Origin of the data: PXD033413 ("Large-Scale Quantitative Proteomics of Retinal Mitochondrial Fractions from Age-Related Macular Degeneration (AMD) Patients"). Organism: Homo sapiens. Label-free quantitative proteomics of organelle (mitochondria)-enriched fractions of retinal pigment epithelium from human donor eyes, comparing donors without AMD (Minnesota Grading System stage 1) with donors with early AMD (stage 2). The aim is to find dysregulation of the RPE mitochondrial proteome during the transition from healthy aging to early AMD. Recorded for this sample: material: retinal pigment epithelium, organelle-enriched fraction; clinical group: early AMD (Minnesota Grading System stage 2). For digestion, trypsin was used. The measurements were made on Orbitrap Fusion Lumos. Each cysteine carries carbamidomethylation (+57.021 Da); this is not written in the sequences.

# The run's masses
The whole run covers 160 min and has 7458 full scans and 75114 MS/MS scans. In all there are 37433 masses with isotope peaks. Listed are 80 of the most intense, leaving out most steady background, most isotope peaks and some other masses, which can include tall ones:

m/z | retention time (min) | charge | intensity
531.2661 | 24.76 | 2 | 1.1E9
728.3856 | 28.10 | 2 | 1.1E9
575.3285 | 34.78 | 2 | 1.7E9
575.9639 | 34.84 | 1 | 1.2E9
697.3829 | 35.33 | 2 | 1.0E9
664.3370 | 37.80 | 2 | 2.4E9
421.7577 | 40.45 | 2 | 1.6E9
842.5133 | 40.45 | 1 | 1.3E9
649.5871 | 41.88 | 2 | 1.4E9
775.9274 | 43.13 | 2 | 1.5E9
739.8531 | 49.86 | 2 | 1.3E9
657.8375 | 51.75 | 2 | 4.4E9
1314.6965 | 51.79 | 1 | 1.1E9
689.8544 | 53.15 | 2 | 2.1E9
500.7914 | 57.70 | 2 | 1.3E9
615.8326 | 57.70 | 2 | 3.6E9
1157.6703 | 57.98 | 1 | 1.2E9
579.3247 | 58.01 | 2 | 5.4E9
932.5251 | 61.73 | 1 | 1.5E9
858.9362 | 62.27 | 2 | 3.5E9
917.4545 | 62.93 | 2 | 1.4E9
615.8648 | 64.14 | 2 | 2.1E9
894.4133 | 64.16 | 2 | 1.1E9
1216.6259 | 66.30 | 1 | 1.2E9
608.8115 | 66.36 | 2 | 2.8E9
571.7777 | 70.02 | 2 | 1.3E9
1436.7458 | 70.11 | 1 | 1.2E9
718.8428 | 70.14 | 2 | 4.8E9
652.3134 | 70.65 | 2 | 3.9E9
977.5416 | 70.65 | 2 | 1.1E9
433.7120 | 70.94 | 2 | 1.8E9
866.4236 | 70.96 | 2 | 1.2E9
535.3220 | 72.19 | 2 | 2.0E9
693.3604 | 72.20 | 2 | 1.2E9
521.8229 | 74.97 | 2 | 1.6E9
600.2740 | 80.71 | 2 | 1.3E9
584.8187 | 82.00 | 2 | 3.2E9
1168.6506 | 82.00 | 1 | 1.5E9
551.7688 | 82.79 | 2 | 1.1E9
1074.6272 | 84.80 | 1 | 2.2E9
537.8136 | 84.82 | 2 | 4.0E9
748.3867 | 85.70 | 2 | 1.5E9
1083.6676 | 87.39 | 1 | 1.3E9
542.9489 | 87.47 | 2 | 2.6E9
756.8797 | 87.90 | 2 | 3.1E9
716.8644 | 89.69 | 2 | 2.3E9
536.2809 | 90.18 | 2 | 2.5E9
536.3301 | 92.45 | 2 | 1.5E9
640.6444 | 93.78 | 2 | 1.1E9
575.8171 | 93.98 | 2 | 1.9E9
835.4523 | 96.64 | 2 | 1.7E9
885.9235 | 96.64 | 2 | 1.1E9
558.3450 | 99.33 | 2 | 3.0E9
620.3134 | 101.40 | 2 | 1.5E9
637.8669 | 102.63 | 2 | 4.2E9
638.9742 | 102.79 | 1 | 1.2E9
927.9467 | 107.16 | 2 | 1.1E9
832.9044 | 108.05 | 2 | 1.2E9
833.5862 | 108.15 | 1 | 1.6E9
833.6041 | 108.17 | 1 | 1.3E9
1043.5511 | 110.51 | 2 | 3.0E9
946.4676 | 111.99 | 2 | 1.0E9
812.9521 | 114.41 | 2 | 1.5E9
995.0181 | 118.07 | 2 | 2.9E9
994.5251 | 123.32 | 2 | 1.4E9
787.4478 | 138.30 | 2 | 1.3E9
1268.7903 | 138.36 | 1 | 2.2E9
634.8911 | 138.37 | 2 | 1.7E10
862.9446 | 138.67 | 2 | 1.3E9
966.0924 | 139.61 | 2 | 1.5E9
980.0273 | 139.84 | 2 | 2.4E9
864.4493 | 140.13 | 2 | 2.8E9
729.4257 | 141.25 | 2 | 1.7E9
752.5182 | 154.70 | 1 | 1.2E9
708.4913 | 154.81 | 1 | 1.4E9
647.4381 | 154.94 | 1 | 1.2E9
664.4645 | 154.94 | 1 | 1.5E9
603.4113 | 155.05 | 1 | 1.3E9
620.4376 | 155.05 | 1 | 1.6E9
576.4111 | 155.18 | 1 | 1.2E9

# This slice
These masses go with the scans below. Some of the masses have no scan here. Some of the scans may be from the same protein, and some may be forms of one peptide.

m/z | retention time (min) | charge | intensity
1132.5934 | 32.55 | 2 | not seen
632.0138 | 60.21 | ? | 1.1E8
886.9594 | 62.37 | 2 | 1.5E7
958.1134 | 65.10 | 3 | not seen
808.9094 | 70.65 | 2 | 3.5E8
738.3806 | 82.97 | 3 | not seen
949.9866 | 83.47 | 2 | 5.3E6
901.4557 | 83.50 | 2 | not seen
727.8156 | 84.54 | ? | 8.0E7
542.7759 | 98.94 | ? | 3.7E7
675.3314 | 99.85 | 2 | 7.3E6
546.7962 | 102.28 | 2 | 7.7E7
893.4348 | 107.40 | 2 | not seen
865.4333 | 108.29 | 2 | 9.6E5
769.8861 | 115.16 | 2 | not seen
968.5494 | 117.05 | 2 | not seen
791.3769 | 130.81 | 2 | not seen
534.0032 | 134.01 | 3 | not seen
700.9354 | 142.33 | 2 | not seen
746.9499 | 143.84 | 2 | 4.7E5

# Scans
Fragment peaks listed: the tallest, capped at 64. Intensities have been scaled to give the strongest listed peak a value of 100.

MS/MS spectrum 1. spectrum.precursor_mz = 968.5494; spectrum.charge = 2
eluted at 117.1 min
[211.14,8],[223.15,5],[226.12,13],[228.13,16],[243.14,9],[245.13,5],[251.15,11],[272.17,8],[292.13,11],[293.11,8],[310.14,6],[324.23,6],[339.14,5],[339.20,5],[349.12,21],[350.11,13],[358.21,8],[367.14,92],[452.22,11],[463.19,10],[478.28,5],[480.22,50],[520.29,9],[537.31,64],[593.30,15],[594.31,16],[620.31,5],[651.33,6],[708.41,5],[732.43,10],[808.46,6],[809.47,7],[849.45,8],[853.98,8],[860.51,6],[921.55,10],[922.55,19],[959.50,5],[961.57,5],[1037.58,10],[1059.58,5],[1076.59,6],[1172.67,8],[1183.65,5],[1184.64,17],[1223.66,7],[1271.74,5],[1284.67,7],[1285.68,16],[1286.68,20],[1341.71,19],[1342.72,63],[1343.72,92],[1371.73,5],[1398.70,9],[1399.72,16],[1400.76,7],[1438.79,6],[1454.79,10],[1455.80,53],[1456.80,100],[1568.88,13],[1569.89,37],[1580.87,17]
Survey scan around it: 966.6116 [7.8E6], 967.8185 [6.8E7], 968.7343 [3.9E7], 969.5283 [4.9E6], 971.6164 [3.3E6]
Leading candidate: LNKPFLFDTKPLIVQY, 0.90
Source protein: Calnexin (CANX, P27824)
Fragment annotation: 228.13 (b2) | 292.13 (y2-H2O) | 293.11 (y2-NH3) | 310.14 (y2) | 339.20 (b3-NH3) | 732.43 (y6) | 860.51 (b7) | 961.57 (y8) | 1223.66 (y10) | 1580.87 (y13)

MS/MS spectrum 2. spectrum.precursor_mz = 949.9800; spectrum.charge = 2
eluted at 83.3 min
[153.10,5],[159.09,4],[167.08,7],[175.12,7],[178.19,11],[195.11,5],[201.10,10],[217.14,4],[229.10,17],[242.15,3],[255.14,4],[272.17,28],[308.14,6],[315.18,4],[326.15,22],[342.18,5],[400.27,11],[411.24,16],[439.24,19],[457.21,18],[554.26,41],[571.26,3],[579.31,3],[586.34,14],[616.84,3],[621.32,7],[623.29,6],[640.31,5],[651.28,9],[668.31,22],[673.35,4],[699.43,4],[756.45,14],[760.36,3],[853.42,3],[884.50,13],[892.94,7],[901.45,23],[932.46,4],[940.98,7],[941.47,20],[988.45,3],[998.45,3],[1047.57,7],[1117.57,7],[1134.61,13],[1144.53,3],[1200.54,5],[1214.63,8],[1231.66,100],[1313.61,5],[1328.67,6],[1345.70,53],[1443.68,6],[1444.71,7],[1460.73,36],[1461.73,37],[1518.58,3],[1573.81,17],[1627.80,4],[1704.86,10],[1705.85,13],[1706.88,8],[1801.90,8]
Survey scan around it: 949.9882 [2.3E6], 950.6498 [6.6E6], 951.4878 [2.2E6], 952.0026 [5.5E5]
Leading candidate: PPMIDNPSYQGIWKPR, 0.99
Source protein: Calnexin (CANX, P27824)
Fragment annotation: 159.09 (imm W) | 175.12 (y1) | 195.11 (b2) | 201.10 (int. PM-CO) | 229.10 (int. PM) | 255.14 (y2-NH3) | 272.17 (y2) | 308.14 (b3-H2O) | 315.18 (int. WK) | 326.15 (b3) | 342.18 (int. PMI) | 400.27 (y3) | 411.24 (a4) | 439.24 (b4) | 457.21 (int. PMID) | 554.26 (b5) | 571.26 (int. PMIDN) | 586.34 (y4) | 651.28 (b6-NH3) | 668.31 (b6) | 673.35 (y11++) | 699.43 (y5) | 756.45 (y6) | 884.50 (y7) | 892.94 (y15-NH3++) | 901.45 (y15++) | 940.98 (precursor-H2O++) | 941.47 (precursor-NH3++) | 1047.57 (y8) | 1117.57 (y9-NH3) | 1134.61 (y9) | 1200.54 (b11) | 1214.63 (y10-NH3) | 1231.66 (y10) | 1313.61 (b12) | 1328.67 (y11-NH3) | 1345.70 (y11) | 1443.68 (y12-NH3) | 1460.73 (y12) | 1461.73 (y12 iso1) | 1573.81 (y13) | 1627.80 (b14) | 1704.86 (y14) | 1705.85 (y14 iso1) | 1801.90 (y15)

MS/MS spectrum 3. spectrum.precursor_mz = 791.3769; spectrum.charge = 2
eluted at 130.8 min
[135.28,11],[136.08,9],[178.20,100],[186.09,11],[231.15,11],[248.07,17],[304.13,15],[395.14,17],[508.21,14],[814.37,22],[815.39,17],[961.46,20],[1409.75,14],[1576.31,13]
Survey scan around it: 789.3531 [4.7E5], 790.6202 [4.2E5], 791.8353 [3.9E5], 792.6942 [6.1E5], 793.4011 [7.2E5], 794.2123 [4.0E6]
Leading candidate: SCFLIFPNYNLGH, 0.90
Source protein: ATP-binding cassette sub-family A member 2 (ABCA2, Q9BZC7)
Fragment annotation: 136.08 (imm Y) | 248.07 (b2) | 395.14 (b3) | 814.37 (y7) | 961.46 (y8)

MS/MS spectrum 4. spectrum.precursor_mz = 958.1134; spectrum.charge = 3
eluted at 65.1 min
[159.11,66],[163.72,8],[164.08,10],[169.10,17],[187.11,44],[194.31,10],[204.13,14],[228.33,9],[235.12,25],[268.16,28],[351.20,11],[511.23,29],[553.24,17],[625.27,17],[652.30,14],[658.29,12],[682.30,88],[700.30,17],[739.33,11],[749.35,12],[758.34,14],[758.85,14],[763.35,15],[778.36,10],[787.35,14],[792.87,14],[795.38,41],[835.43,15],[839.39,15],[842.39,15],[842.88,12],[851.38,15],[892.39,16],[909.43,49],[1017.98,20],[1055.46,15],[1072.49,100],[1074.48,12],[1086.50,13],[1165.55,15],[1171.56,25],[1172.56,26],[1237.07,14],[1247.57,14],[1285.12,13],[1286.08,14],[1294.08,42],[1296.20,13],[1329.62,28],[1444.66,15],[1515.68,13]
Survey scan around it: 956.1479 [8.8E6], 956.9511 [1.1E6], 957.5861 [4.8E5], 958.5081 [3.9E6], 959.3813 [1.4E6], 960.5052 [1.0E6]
Leading candidate: no reliable match

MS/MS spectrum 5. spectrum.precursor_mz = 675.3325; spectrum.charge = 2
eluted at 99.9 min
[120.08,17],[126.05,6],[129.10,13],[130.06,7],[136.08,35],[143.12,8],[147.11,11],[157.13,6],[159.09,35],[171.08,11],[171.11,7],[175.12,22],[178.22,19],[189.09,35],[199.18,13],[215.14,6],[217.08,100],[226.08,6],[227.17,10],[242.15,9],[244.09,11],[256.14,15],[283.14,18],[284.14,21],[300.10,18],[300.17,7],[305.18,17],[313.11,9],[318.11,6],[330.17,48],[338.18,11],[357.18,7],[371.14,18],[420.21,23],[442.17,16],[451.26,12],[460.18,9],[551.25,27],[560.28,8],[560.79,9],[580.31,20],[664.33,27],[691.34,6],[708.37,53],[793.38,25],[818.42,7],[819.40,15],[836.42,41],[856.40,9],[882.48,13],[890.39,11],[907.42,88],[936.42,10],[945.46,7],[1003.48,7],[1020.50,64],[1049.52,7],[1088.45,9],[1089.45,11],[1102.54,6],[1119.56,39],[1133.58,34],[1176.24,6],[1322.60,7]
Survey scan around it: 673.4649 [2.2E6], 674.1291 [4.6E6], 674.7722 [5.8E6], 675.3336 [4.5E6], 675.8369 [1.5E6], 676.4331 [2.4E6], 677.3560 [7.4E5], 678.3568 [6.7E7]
Leading candidate: SELLNELMDSAK, 0.99
Source protein: Small ribosomal subunit protein mS39 (PTCD3, Q96EY7)
Fragment annotation: 129.10 (y1-H2O) | 147.11 (y1) | 189.09 (a2) | 199.18 (int. LL-CO) | 217.08 (b2) | 226.08 (int. NE-H2O) | 227.17 (int. LL) | 244.09 (int. NE) | 305.18 (y3) | 330.17 (b3) | 357.18 (int. LNE) | 420.21 (y4) | 551.25 (y5) | 664.33 (y6) | 793.38 (y7) | 890.39 (y8-NH3) | 907.42 (y8) | 1003.48 (y9-NH3) | 1020.50 (y9) | 1133.58 (y10)
Probable second peptide in the scan: EGMAALQSDPWQQELYR, charge 3, m/z 674.65; its peaks: 175.12 (y1) | 338.18 (y2) | 451.26 (y3) | 460.18 (b5) | 580.31 (y4) | 708.37 (y5) | 836.42 (y6) | 1119.56 (y8)

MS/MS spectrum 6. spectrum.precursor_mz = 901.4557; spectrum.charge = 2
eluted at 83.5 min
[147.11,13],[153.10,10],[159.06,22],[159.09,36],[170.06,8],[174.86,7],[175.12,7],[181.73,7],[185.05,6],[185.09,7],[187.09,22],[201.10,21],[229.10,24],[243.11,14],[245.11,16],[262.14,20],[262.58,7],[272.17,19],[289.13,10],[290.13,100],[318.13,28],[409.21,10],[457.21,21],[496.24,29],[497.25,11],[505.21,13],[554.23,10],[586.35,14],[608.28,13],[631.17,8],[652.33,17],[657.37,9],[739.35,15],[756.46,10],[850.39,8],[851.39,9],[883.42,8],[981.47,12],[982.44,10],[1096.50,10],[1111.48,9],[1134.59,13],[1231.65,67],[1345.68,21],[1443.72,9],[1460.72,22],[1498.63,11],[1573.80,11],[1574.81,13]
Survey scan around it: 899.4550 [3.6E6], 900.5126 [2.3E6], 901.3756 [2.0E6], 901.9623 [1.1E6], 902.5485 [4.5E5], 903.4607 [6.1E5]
Relative to scan 2, this peptide measures about 97.05 Da lighter. Recurring here: scan 2's y2, y4, y6, y9, y10, y11, y12 and y13. Moved by the same mass: that scan's b3 to 229.10 (b2 here), b5 to 457.21 (b4 here).
Leading candidate: PMIDNPSYQGIWKPR, 0.99
Source protein: Calnexin (CANX, P27824)
Fragment annotation: 159.09 (imm W) | 175.12 (y1) | 201.10 (a2) | 229.10 (b2) | 272.17 (y2) | 457.21 (b4) | 554.23 (b5-NH3) | 586.35 (y4) | 756.46 (y6) | 1134.59 (y9) | 1231.65 (y10) | 1345.68 (y11) | 1443.72 (y12-NH3) | 1460.72 (y12) | 1573.80 (y13) | 1574.81 (y13 iso1)

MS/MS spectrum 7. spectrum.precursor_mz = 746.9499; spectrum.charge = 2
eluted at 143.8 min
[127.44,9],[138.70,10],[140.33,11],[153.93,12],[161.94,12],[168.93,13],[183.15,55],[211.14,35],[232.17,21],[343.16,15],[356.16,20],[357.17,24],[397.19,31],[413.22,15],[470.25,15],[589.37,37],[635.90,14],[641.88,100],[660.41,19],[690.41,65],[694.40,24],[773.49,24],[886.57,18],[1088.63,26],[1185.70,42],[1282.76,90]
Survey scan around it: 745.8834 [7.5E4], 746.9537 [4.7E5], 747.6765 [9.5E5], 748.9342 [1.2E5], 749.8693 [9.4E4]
Leading candidate: no reliable match

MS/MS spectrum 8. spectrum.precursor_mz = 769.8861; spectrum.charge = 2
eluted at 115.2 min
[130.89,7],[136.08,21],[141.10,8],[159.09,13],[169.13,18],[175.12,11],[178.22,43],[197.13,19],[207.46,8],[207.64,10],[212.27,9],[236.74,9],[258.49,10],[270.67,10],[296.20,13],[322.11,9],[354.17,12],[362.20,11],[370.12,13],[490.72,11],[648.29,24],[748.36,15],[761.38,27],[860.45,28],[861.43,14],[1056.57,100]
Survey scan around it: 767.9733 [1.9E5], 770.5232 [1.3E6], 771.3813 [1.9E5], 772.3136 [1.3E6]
Leading candidate: [Gln->pyro-Glu]-QEEIPVVIAASEDR, 0.90
Source protein: Glycosyltransferase 8 domain-containing protein 1 (GLT8D1, Q68CQ7)
Fragment annotation: 169.13 (int. PV-CO) | 175.12 (y1) | 197.13 (int. PV) | 296.20 (int. PVV) | 370.12 (b3) | 648.29 (y6) | 761.38 (y7) | 860.45 (y8) | 1056.57 (y10)

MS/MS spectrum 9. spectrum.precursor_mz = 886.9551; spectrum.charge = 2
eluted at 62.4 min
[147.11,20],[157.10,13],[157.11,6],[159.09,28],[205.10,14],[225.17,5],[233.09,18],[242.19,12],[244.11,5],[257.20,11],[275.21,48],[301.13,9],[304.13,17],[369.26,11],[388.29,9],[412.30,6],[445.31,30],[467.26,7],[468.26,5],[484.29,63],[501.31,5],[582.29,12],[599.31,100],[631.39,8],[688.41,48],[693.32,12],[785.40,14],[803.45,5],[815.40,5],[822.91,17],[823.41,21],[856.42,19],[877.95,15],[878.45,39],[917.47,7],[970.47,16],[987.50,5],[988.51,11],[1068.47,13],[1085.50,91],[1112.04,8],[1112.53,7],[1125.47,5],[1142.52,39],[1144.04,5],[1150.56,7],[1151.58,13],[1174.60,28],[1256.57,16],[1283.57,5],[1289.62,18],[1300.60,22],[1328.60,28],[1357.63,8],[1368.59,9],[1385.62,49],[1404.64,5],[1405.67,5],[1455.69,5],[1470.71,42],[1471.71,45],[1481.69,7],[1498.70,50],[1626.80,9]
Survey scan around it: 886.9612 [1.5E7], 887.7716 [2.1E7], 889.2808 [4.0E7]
Leading candidate: RIVDDWANDGWGLKK, 0.99
Source protein: Calnexin (CANX, P27824)
Fragment annotation: 147.11 (y1) | 159.09 (imm W) | 242.19 (int. LK) | 244.11 (int. GW) | 257.20 (y2-H2O) | 275.21 (y2) | 301.13 (int. GWG) | 369.26 (b3) | 388.29 (y3) | 445.31 (y4) | 467.26 (b4-NH3) | 484.29 (b4) | 582.29 (b5-NH3) | 599.31 (b5) | 631.39 (y5) | 688.41 (y6) | 693.32 (b12++) | 785.40 (b6) | 803.45 (y7) | 856.42 (b7) | 877.95 (precursor-H2O++) | 878.45 (precursor-NH3++) | 917.47 (y8) | 970.47 (b8) | 1068.47 (b9-NH3) | 1085.50 (b9) | 1142.52 (b10) | 1174.60 (y10) | 1289.62 (y11) | 1300.60 (a11) | 1328.60 (b11) | 1357.63 (a12) | 1368.59 (b12-NH3) | 1385.62 (b12) | 1404.64 (y12) | 1470.71 (a13) | 1471.71 (a13 iso1) | 1481.69 (b13-NH3) | 1498.70 (b13) | 1626.80 (b14)

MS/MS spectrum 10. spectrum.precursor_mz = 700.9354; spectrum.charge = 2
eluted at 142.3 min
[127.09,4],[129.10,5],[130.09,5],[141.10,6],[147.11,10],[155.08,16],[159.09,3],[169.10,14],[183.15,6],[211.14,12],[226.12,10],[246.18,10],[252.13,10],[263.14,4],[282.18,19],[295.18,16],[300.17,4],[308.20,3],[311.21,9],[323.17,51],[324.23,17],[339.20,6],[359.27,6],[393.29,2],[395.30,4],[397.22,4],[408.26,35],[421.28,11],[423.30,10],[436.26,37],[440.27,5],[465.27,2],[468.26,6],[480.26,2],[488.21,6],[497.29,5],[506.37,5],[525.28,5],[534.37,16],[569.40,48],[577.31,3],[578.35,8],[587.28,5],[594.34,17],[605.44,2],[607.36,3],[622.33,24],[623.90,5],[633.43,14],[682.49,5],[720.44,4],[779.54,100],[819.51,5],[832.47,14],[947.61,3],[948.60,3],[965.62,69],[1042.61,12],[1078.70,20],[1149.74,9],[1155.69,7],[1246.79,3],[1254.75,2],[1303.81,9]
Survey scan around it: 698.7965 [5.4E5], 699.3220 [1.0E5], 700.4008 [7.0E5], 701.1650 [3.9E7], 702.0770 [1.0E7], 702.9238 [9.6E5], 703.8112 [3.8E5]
Leading candidate: PGPALWPLPLLVK, 0.99
Source protein: Beta-hexosaminidase subunit beta (HEXB, P07686)
Fragment annotation: 127.09 (a2) | 129.10 (y1-H2O) | 130.09 (y1-NH3) | 141.10 (int. PA-CO) | 147.11 (y1) | 155.08 (b2) | 159.09 (imm W) | 169.10 (int. PA) | 183.15 (int. PL-CO) | 211.14 (int. PL) | 226.12 (int. GPA) | 246.18 (y2) | 252.13 (b3) | 282.18 (int. PAL) | 295.18 (a4) | 300.17 (int. LW) | 308.20 (int. PLP) | 323.17 (b4) | 324.23 (int. LPL) | 339.20 (int. GPAL) | 359.27 (y3) | 397.22 (int. LWP) | 408.26 (a5) | 421.28 (int. PLPL) | 423.30 (int. PLLV) | 436.26 (b5) | 468.26 (int. PALW) | 534.37 (int. PLPLL) | 569.40 (y5) | 594.34 (a6) | 622.33 (b6) | 623.90 (y11++) | 633.43 (int. PLPLLV) | 682.49 (y6) | 779.54 (y7) | 832.47 (b8) | 948.60 (y8-NH3) | 965.62 (y8) | 1042.61 (b10) | 1078.70 (y9) | 1149.74 (y10) | 1155.69 (b11) | 1246.79 (y11) | 1254.75 (b12) | 1303.81 (y12)

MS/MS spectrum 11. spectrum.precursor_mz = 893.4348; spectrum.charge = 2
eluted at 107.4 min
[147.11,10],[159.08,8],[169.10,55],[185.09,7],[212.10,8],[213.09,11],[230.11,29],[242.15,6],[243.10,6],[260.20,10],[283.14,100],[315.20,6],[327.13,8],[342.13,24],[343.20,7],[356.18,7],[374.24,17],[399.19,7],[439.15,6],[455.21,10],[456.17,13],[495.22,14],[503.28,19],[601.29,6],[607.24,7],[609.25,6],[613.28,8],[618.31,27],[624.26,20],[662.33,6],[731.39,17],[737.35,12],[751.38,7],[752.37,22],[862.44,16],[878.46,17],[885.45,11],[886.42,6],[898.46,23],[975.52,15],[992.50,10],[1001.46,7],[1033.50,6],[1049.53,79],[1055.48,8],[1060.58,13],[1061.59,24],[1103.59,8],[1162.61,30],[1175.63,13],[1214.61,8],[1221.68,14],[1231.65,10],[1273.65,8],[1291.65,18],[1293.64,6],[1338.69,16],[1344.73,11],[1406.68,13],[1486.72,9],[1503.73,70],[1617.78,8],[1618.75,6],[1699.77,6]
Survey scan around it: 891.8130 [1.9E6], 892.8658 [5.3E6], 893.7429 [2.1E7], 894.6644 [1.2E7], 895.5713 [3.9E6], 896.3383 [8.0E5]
Leading candidate: PANPDEIGNFIDENLK, 0.99
Source protein: Cadherin-1 (CDH1, P12830)
Fragment annotation: 147.11 (y1) | 169.10 (b2) | 185.09 (int. PD-CO) | 212.10 (int. NP) | 213.09 (int. PD) | 260.20 (y2) | 283.14 (b3) | 327.13 (int. NPD) | 342.13 (int. PDE) | 374.24 (y3) | 455.21 (int. PDEI) | 456.17 (int. NPDE) | 495.22 (b5) | 503.28 (y4) | 601.29 (y5-NH3) | 607.24 (b6-NH3) | 618.31 (y5) | 624.26 (b6) | 731.39 (y6) | 737.35 (b7) | 752.37 (y13++) | 878.46 (y7) | 992.50 (y8) | 1049.53 (y9) | 1055.48 (b10) | 1162.61 (y10) | 1273.65 (y11-H2O) | 1291.65 (y11) | 1406.68 (y12) | 1486.72 (y13-NH3) | 1503.73 (y13) | 1617.78 (y14)

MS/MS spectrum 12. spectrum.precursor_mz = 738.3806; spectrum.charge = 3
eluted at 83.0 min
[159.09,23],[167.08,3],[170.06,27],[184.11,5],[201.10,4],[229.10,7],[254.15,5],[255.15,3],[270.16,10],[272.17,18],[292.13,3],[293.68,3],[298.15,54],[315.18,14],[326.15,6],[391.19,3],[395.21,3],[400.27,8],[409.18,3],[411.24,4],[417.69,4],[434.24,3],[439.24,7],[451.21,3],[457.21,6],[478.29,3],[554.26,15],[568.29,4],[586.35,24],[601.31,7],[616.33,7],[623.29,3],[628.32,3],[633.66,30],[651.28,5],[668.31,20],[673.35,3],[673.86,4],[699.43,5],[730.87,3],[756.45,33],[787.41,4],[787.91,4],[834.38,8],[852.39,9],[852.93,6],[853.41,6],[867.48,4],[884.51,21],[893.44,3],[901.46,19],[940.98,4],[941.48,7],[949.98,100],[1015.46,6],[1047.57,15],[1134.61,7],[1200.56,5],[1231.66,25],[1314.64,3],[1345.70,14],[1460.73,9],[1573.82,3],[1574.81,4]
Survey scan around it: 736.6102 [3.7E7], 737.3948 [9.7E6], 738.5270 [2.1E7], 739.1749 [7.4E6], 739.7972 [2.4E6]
Compared with scan 2, the neutral mass is about 314.17 Da heavier. Recurring here: scan 2's y8, y9, y10, y11, y11++, y12, y13 and y15++.
Leading candidate: WKPPMIDNPSYQGIWKPR, 0.99
Source protein: Calnexin (CANX, P27824)
Fragment annotation: 159.09 (imm W) | 201.10 (int. PM-CO) | 229.10 (int. PM) | 255.15 (b4++) | 272.17 (y2) | 292.13 (int. YQ) | 293.68 (y4++) | 298.15 (b2-NH3) | 315.18 (b2) | 326.15 (int. PPM) | 395.21 (b3-NH3) | 400.27 (y3) | 434.24 (y7-NH3++) | 439.24 (int. PPMI) | 457.21 (int. PMID) | 554.26 (int. PPMID) | 586.35 (y4) | 601.31 (y15+++) | 616.33 (y10++) | 633.66 (y16+++) | 668.31 (int. PPMIDN) | 673.35 (y11++) | 699.43 (y5) | 730.87 (y12++) | 756.45 (y6) | 787.41 (y13++) | 787.91 (y13++ iso1) | 852.93 (y14++) | 867.48 (y7-NH3) | 884.51 (y7) | 901.46 (y15++) | 940.98 (y16-H2O++) | 941.48 (y16-NH3++) | 949.98 (y16++) | 1047.57 (y8) | 1134.61 (y9) | 1231.66 (y10) | 1345.70 (y11) | 1460.73 (y12) | 1573.82 (y13) | 1574.81 (y13 iso1)

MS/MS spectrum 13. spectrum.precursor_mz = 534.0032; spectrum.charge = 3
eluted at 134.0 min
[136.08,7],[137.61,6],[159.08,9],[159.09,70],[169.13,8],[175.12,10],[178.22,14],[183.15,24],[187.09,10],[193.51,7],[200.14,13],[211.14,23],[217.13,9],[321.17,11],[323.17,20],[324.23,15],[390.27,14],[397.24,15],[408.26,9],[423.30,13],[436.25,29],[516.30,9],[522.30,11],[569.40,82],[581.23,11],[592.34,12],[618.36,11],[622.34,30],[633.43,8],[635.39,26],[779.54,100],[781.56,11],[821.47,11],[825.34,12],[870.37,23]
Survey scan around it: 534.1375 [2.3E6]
Against scan 10, this peptide measures about 199.13 Da heavier. Shared peaks include that scan's y5 and y7. Shifted by that mass: that scan's b4 to 522.30 (b6 here), b5 to 635.39 (b7 here), b6 to 821.47 (b8 here).
Leading candidate: AKPGPALWPLPLLVK, 0.85
Source protein: Beta-hexosaminidase subunit beta (HEXB, P07686)
Fragment annotation: 159.09 (imm W) | 183.15 (int. PL-CO) | 200.14 (b2) | 211.14 (int. PL) | 217.13 (b5-H2O++) | 323.17 (int. PGPA) | 324.23 (int. LPL) | 390.27 (y7++) | 436.25 (int. PGPAL) | 516.30 (b10++) | 522.30 (b6) | 569.40 (y5) | 618.36 (b7-NH3) | 622.34 (int. PGPALW) | 633.43 (int. PLPLLV) | 635.39 (b7) | 779.54 (y7) | 821.47 (b8)

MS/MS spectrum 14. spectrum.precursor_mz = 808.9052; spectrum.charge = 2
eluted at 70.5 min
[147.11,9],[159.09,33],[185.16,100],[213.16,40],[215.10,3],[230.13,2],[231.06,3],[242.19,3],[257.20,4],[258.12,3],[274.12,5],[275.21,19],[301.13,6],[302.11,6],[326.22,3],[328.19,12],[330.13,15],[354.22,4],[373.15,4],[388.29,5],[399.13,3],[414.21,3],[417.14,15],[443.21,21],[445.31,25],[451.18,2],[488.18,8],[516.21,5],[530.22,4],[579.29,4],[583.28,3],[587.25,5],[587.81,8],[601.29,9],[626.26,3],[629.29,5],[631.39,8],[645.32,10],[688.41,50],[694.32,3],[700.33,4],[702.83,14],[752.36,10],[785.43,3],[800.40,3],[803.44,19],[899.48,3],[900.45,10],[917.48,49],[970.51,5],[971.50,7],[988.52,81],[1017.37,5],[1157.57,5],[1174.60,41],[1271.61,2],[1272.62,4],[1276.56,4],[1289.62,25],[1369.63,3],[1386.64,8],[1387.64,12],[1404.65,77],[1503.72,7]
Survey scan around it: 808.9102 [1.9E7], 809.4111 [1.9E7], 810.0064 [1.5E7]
Against scan 9, this peptide measures about 156.10 Da lighter. Recurring here: scan 9's y4, y5, y6, y7, y8, y10, y11 and y12. Moved by the same mass: scan 9's b3 to 213.16 (b2 here), b4 to 328.19 (b3 here), b5 to 443.21 (b4 here), b6 to 629.29 (b5 here), b7 to 700.33 (b6 here).
Leading candidate: IVDDWANDGWGLKK, 0.99
Source protein: Calnexin (CANX, P27824)
Fragment annotation: 147.11 (y1) | 159.09 (imm W) | 185.16 (a2) | 213.16 (b2) | 215.10 (int. VD) | 230.13 (int. WA-CO) | 231.06 (int. DD) | 242.19 (int. LK) | 257.20 (y2-H2O) | 258.12 (int. WA) | 274.12 (int. DW-CO) | 275.21 (y2) | 301.13 (int. GWG) | 302.11 (int. DW) | 328.19 (b3) | 330.13 (int. VDD) | 373.15 (int. DWA) | 388.29 (y3) | 414.21 (int. GWGL) | 417.14 (int. DDW) | 443.21 (b4) | 445.31 (y4) | 579.29 (y10-NH3++) | 587.81 (y10++) | 601.29 (a5) | 629.29 (b5) | 631.39 (y5) | 645.32 (y11++) | 688.41 (y6) | 700.33 (b6) | 702.83 (y12++) | 752.36 (y13++) | 785.43 (y7-H2O) | 800.40 (precursor-NH3++) | 803.44 (y7) | 899.48 (y8-H2O) | 900.45 (y8-NH3) | 917.48 (y8) | 970.51 (y9-H2O) | 971.50 (y9-NH3) | 988.52 (y9) | 1157.57 (y10-NH3) | 1174.60 (y10) | 1271.61 (y11-H2O) | 1272.62 (y11-H2O iso1) | 1289.62 (y11) | 1386.64 (y12-H2O) | 1387.64 (y12-NH3) | 1404.65 (y12) | 1503.72 (y13)

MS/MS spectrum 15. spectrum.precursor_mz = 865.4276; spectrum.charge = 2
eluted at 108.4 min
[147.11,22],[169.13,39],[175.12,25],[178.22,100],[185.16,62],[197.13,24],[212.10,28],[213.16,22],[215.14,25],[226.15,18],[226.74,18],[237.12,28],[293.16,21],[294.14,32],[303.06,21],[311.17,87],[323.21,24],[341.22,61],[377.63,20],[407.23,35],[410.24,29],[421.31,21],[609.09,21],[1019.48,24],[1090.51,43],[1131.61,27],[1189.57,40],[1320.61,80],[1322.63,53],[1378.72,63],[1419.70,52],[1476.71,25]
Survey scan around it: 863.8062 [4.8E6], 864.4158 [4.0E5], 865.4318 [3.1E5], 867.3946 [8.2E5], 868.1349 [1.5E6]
Leading candidate: NPVVMVDEIMSSSPPK, 0.90
Source protein: Sodium/potassium/calcium exchanger 4 (SLC24A4, Q8NFF2)
Fragment annotation: 147.11 (y1) | 169.13 (int. PV-CO) | 197.13 (int. PV) | 212.10 (b2) | 226.15 (y2-H2O) | 293.16 (b3-H2O) | 294.14 (b3-NH3) | 311.17 (b3) | 323.21 (y3-H2O) | 341.22 (y3) | 410.24 (b4) | 1090.51 (y10) | 1189.57 (y11) | 1320.61 (y12) | 1419.70 (y13)

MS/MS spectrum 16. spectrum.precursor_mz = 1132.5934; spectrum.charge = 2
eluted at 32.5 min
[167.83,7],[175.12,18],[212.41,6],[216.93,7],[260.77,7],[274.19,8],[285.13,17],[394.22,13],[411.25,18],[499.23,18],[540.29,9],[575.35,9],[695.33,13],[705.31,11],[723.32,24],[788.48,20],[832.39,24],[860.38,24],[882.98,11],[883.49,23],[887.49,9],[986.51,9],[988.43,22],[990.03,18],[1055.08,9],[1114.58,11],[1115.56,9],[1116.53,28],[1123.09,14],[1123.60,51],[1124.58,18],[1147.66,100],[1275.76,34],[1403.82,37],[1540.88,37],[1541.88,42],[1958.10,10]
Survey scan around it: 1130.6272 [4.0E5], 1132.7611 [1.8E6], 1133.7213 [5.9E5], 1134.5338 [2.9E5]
Leading candidate: FHKFDADQKGFITIVDVQR, 0.90; HFVDSHHQKPVNAIIEHVR selected as M+1, 0.05
Source protein: Glycerol-3-phosphate dehydrogenase, mitochondrial (GPD2, P43304)
Fragment annotation under the best match: 175.12 (y1) | 1123.60 (precursor-H2O++) | 1147.66 (y10) | 1275.76 (y11) | 1403.82 (y12)

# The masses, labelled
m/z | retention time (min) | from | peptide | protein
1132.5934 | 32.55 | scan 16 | FHKFDADQKGFITIVDVQR | GPD2
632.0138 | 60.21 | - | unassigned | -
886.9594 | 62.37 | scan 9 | RIVDDWANDGWGLKK | CANX
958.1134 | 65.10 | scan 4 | unassigned | -
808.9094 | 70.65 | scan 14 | IVDDWANDGWGLKK | CANX
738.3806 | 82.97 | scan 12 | WKPPMIDNPSYQGIWKPR | CANX
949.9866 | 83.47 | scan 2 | PPMIDNPSYQGIWKPR | CANX
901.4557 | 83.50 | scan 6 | PMIDNPSYQGIWKPR | CANX
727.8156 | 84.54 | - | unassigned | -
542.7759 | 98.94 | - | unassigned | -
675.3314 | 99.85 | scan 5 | SELLNELMDSAK | PTCD3
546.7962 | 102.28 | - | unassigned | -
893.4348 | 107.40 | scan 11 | PANPDEIGNFIDENLK | CDH1
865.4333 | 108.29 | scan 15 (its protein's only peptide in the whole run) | NPVVMVDEIMSSSPPK | SLC24A4 (rests on one peptide)
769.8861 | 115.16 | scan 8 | [Gln->pyro-Glu]-QEEIPVVIAASEDR | GLT8D1
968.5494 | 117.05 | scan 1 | LNKPFLFDTKPLIVQY | CANX
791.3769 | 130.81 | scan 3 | SCFLIFPNYNLGH | ABCA2
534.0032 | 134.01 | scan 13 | AKPGPALWPLPLLVK | HEXB
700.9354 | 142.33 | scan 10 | PGPALWPLPLLVK | HEXB
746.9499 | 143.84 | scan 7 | unassigned | -

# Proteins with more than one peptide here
- Scans 1, 2, 6, 9, 12 and 14: 6 peptides of Calnexin (CANX, P27824). These scans cover residues 135-150, 383-400 and 445-459 of its 592 residues.
- Scans 10 and 13: 2 peptides of Beta-hexosaminidase subunit beta (HEXB, P07686). These scans cover residues 50-64 of its 556 residues.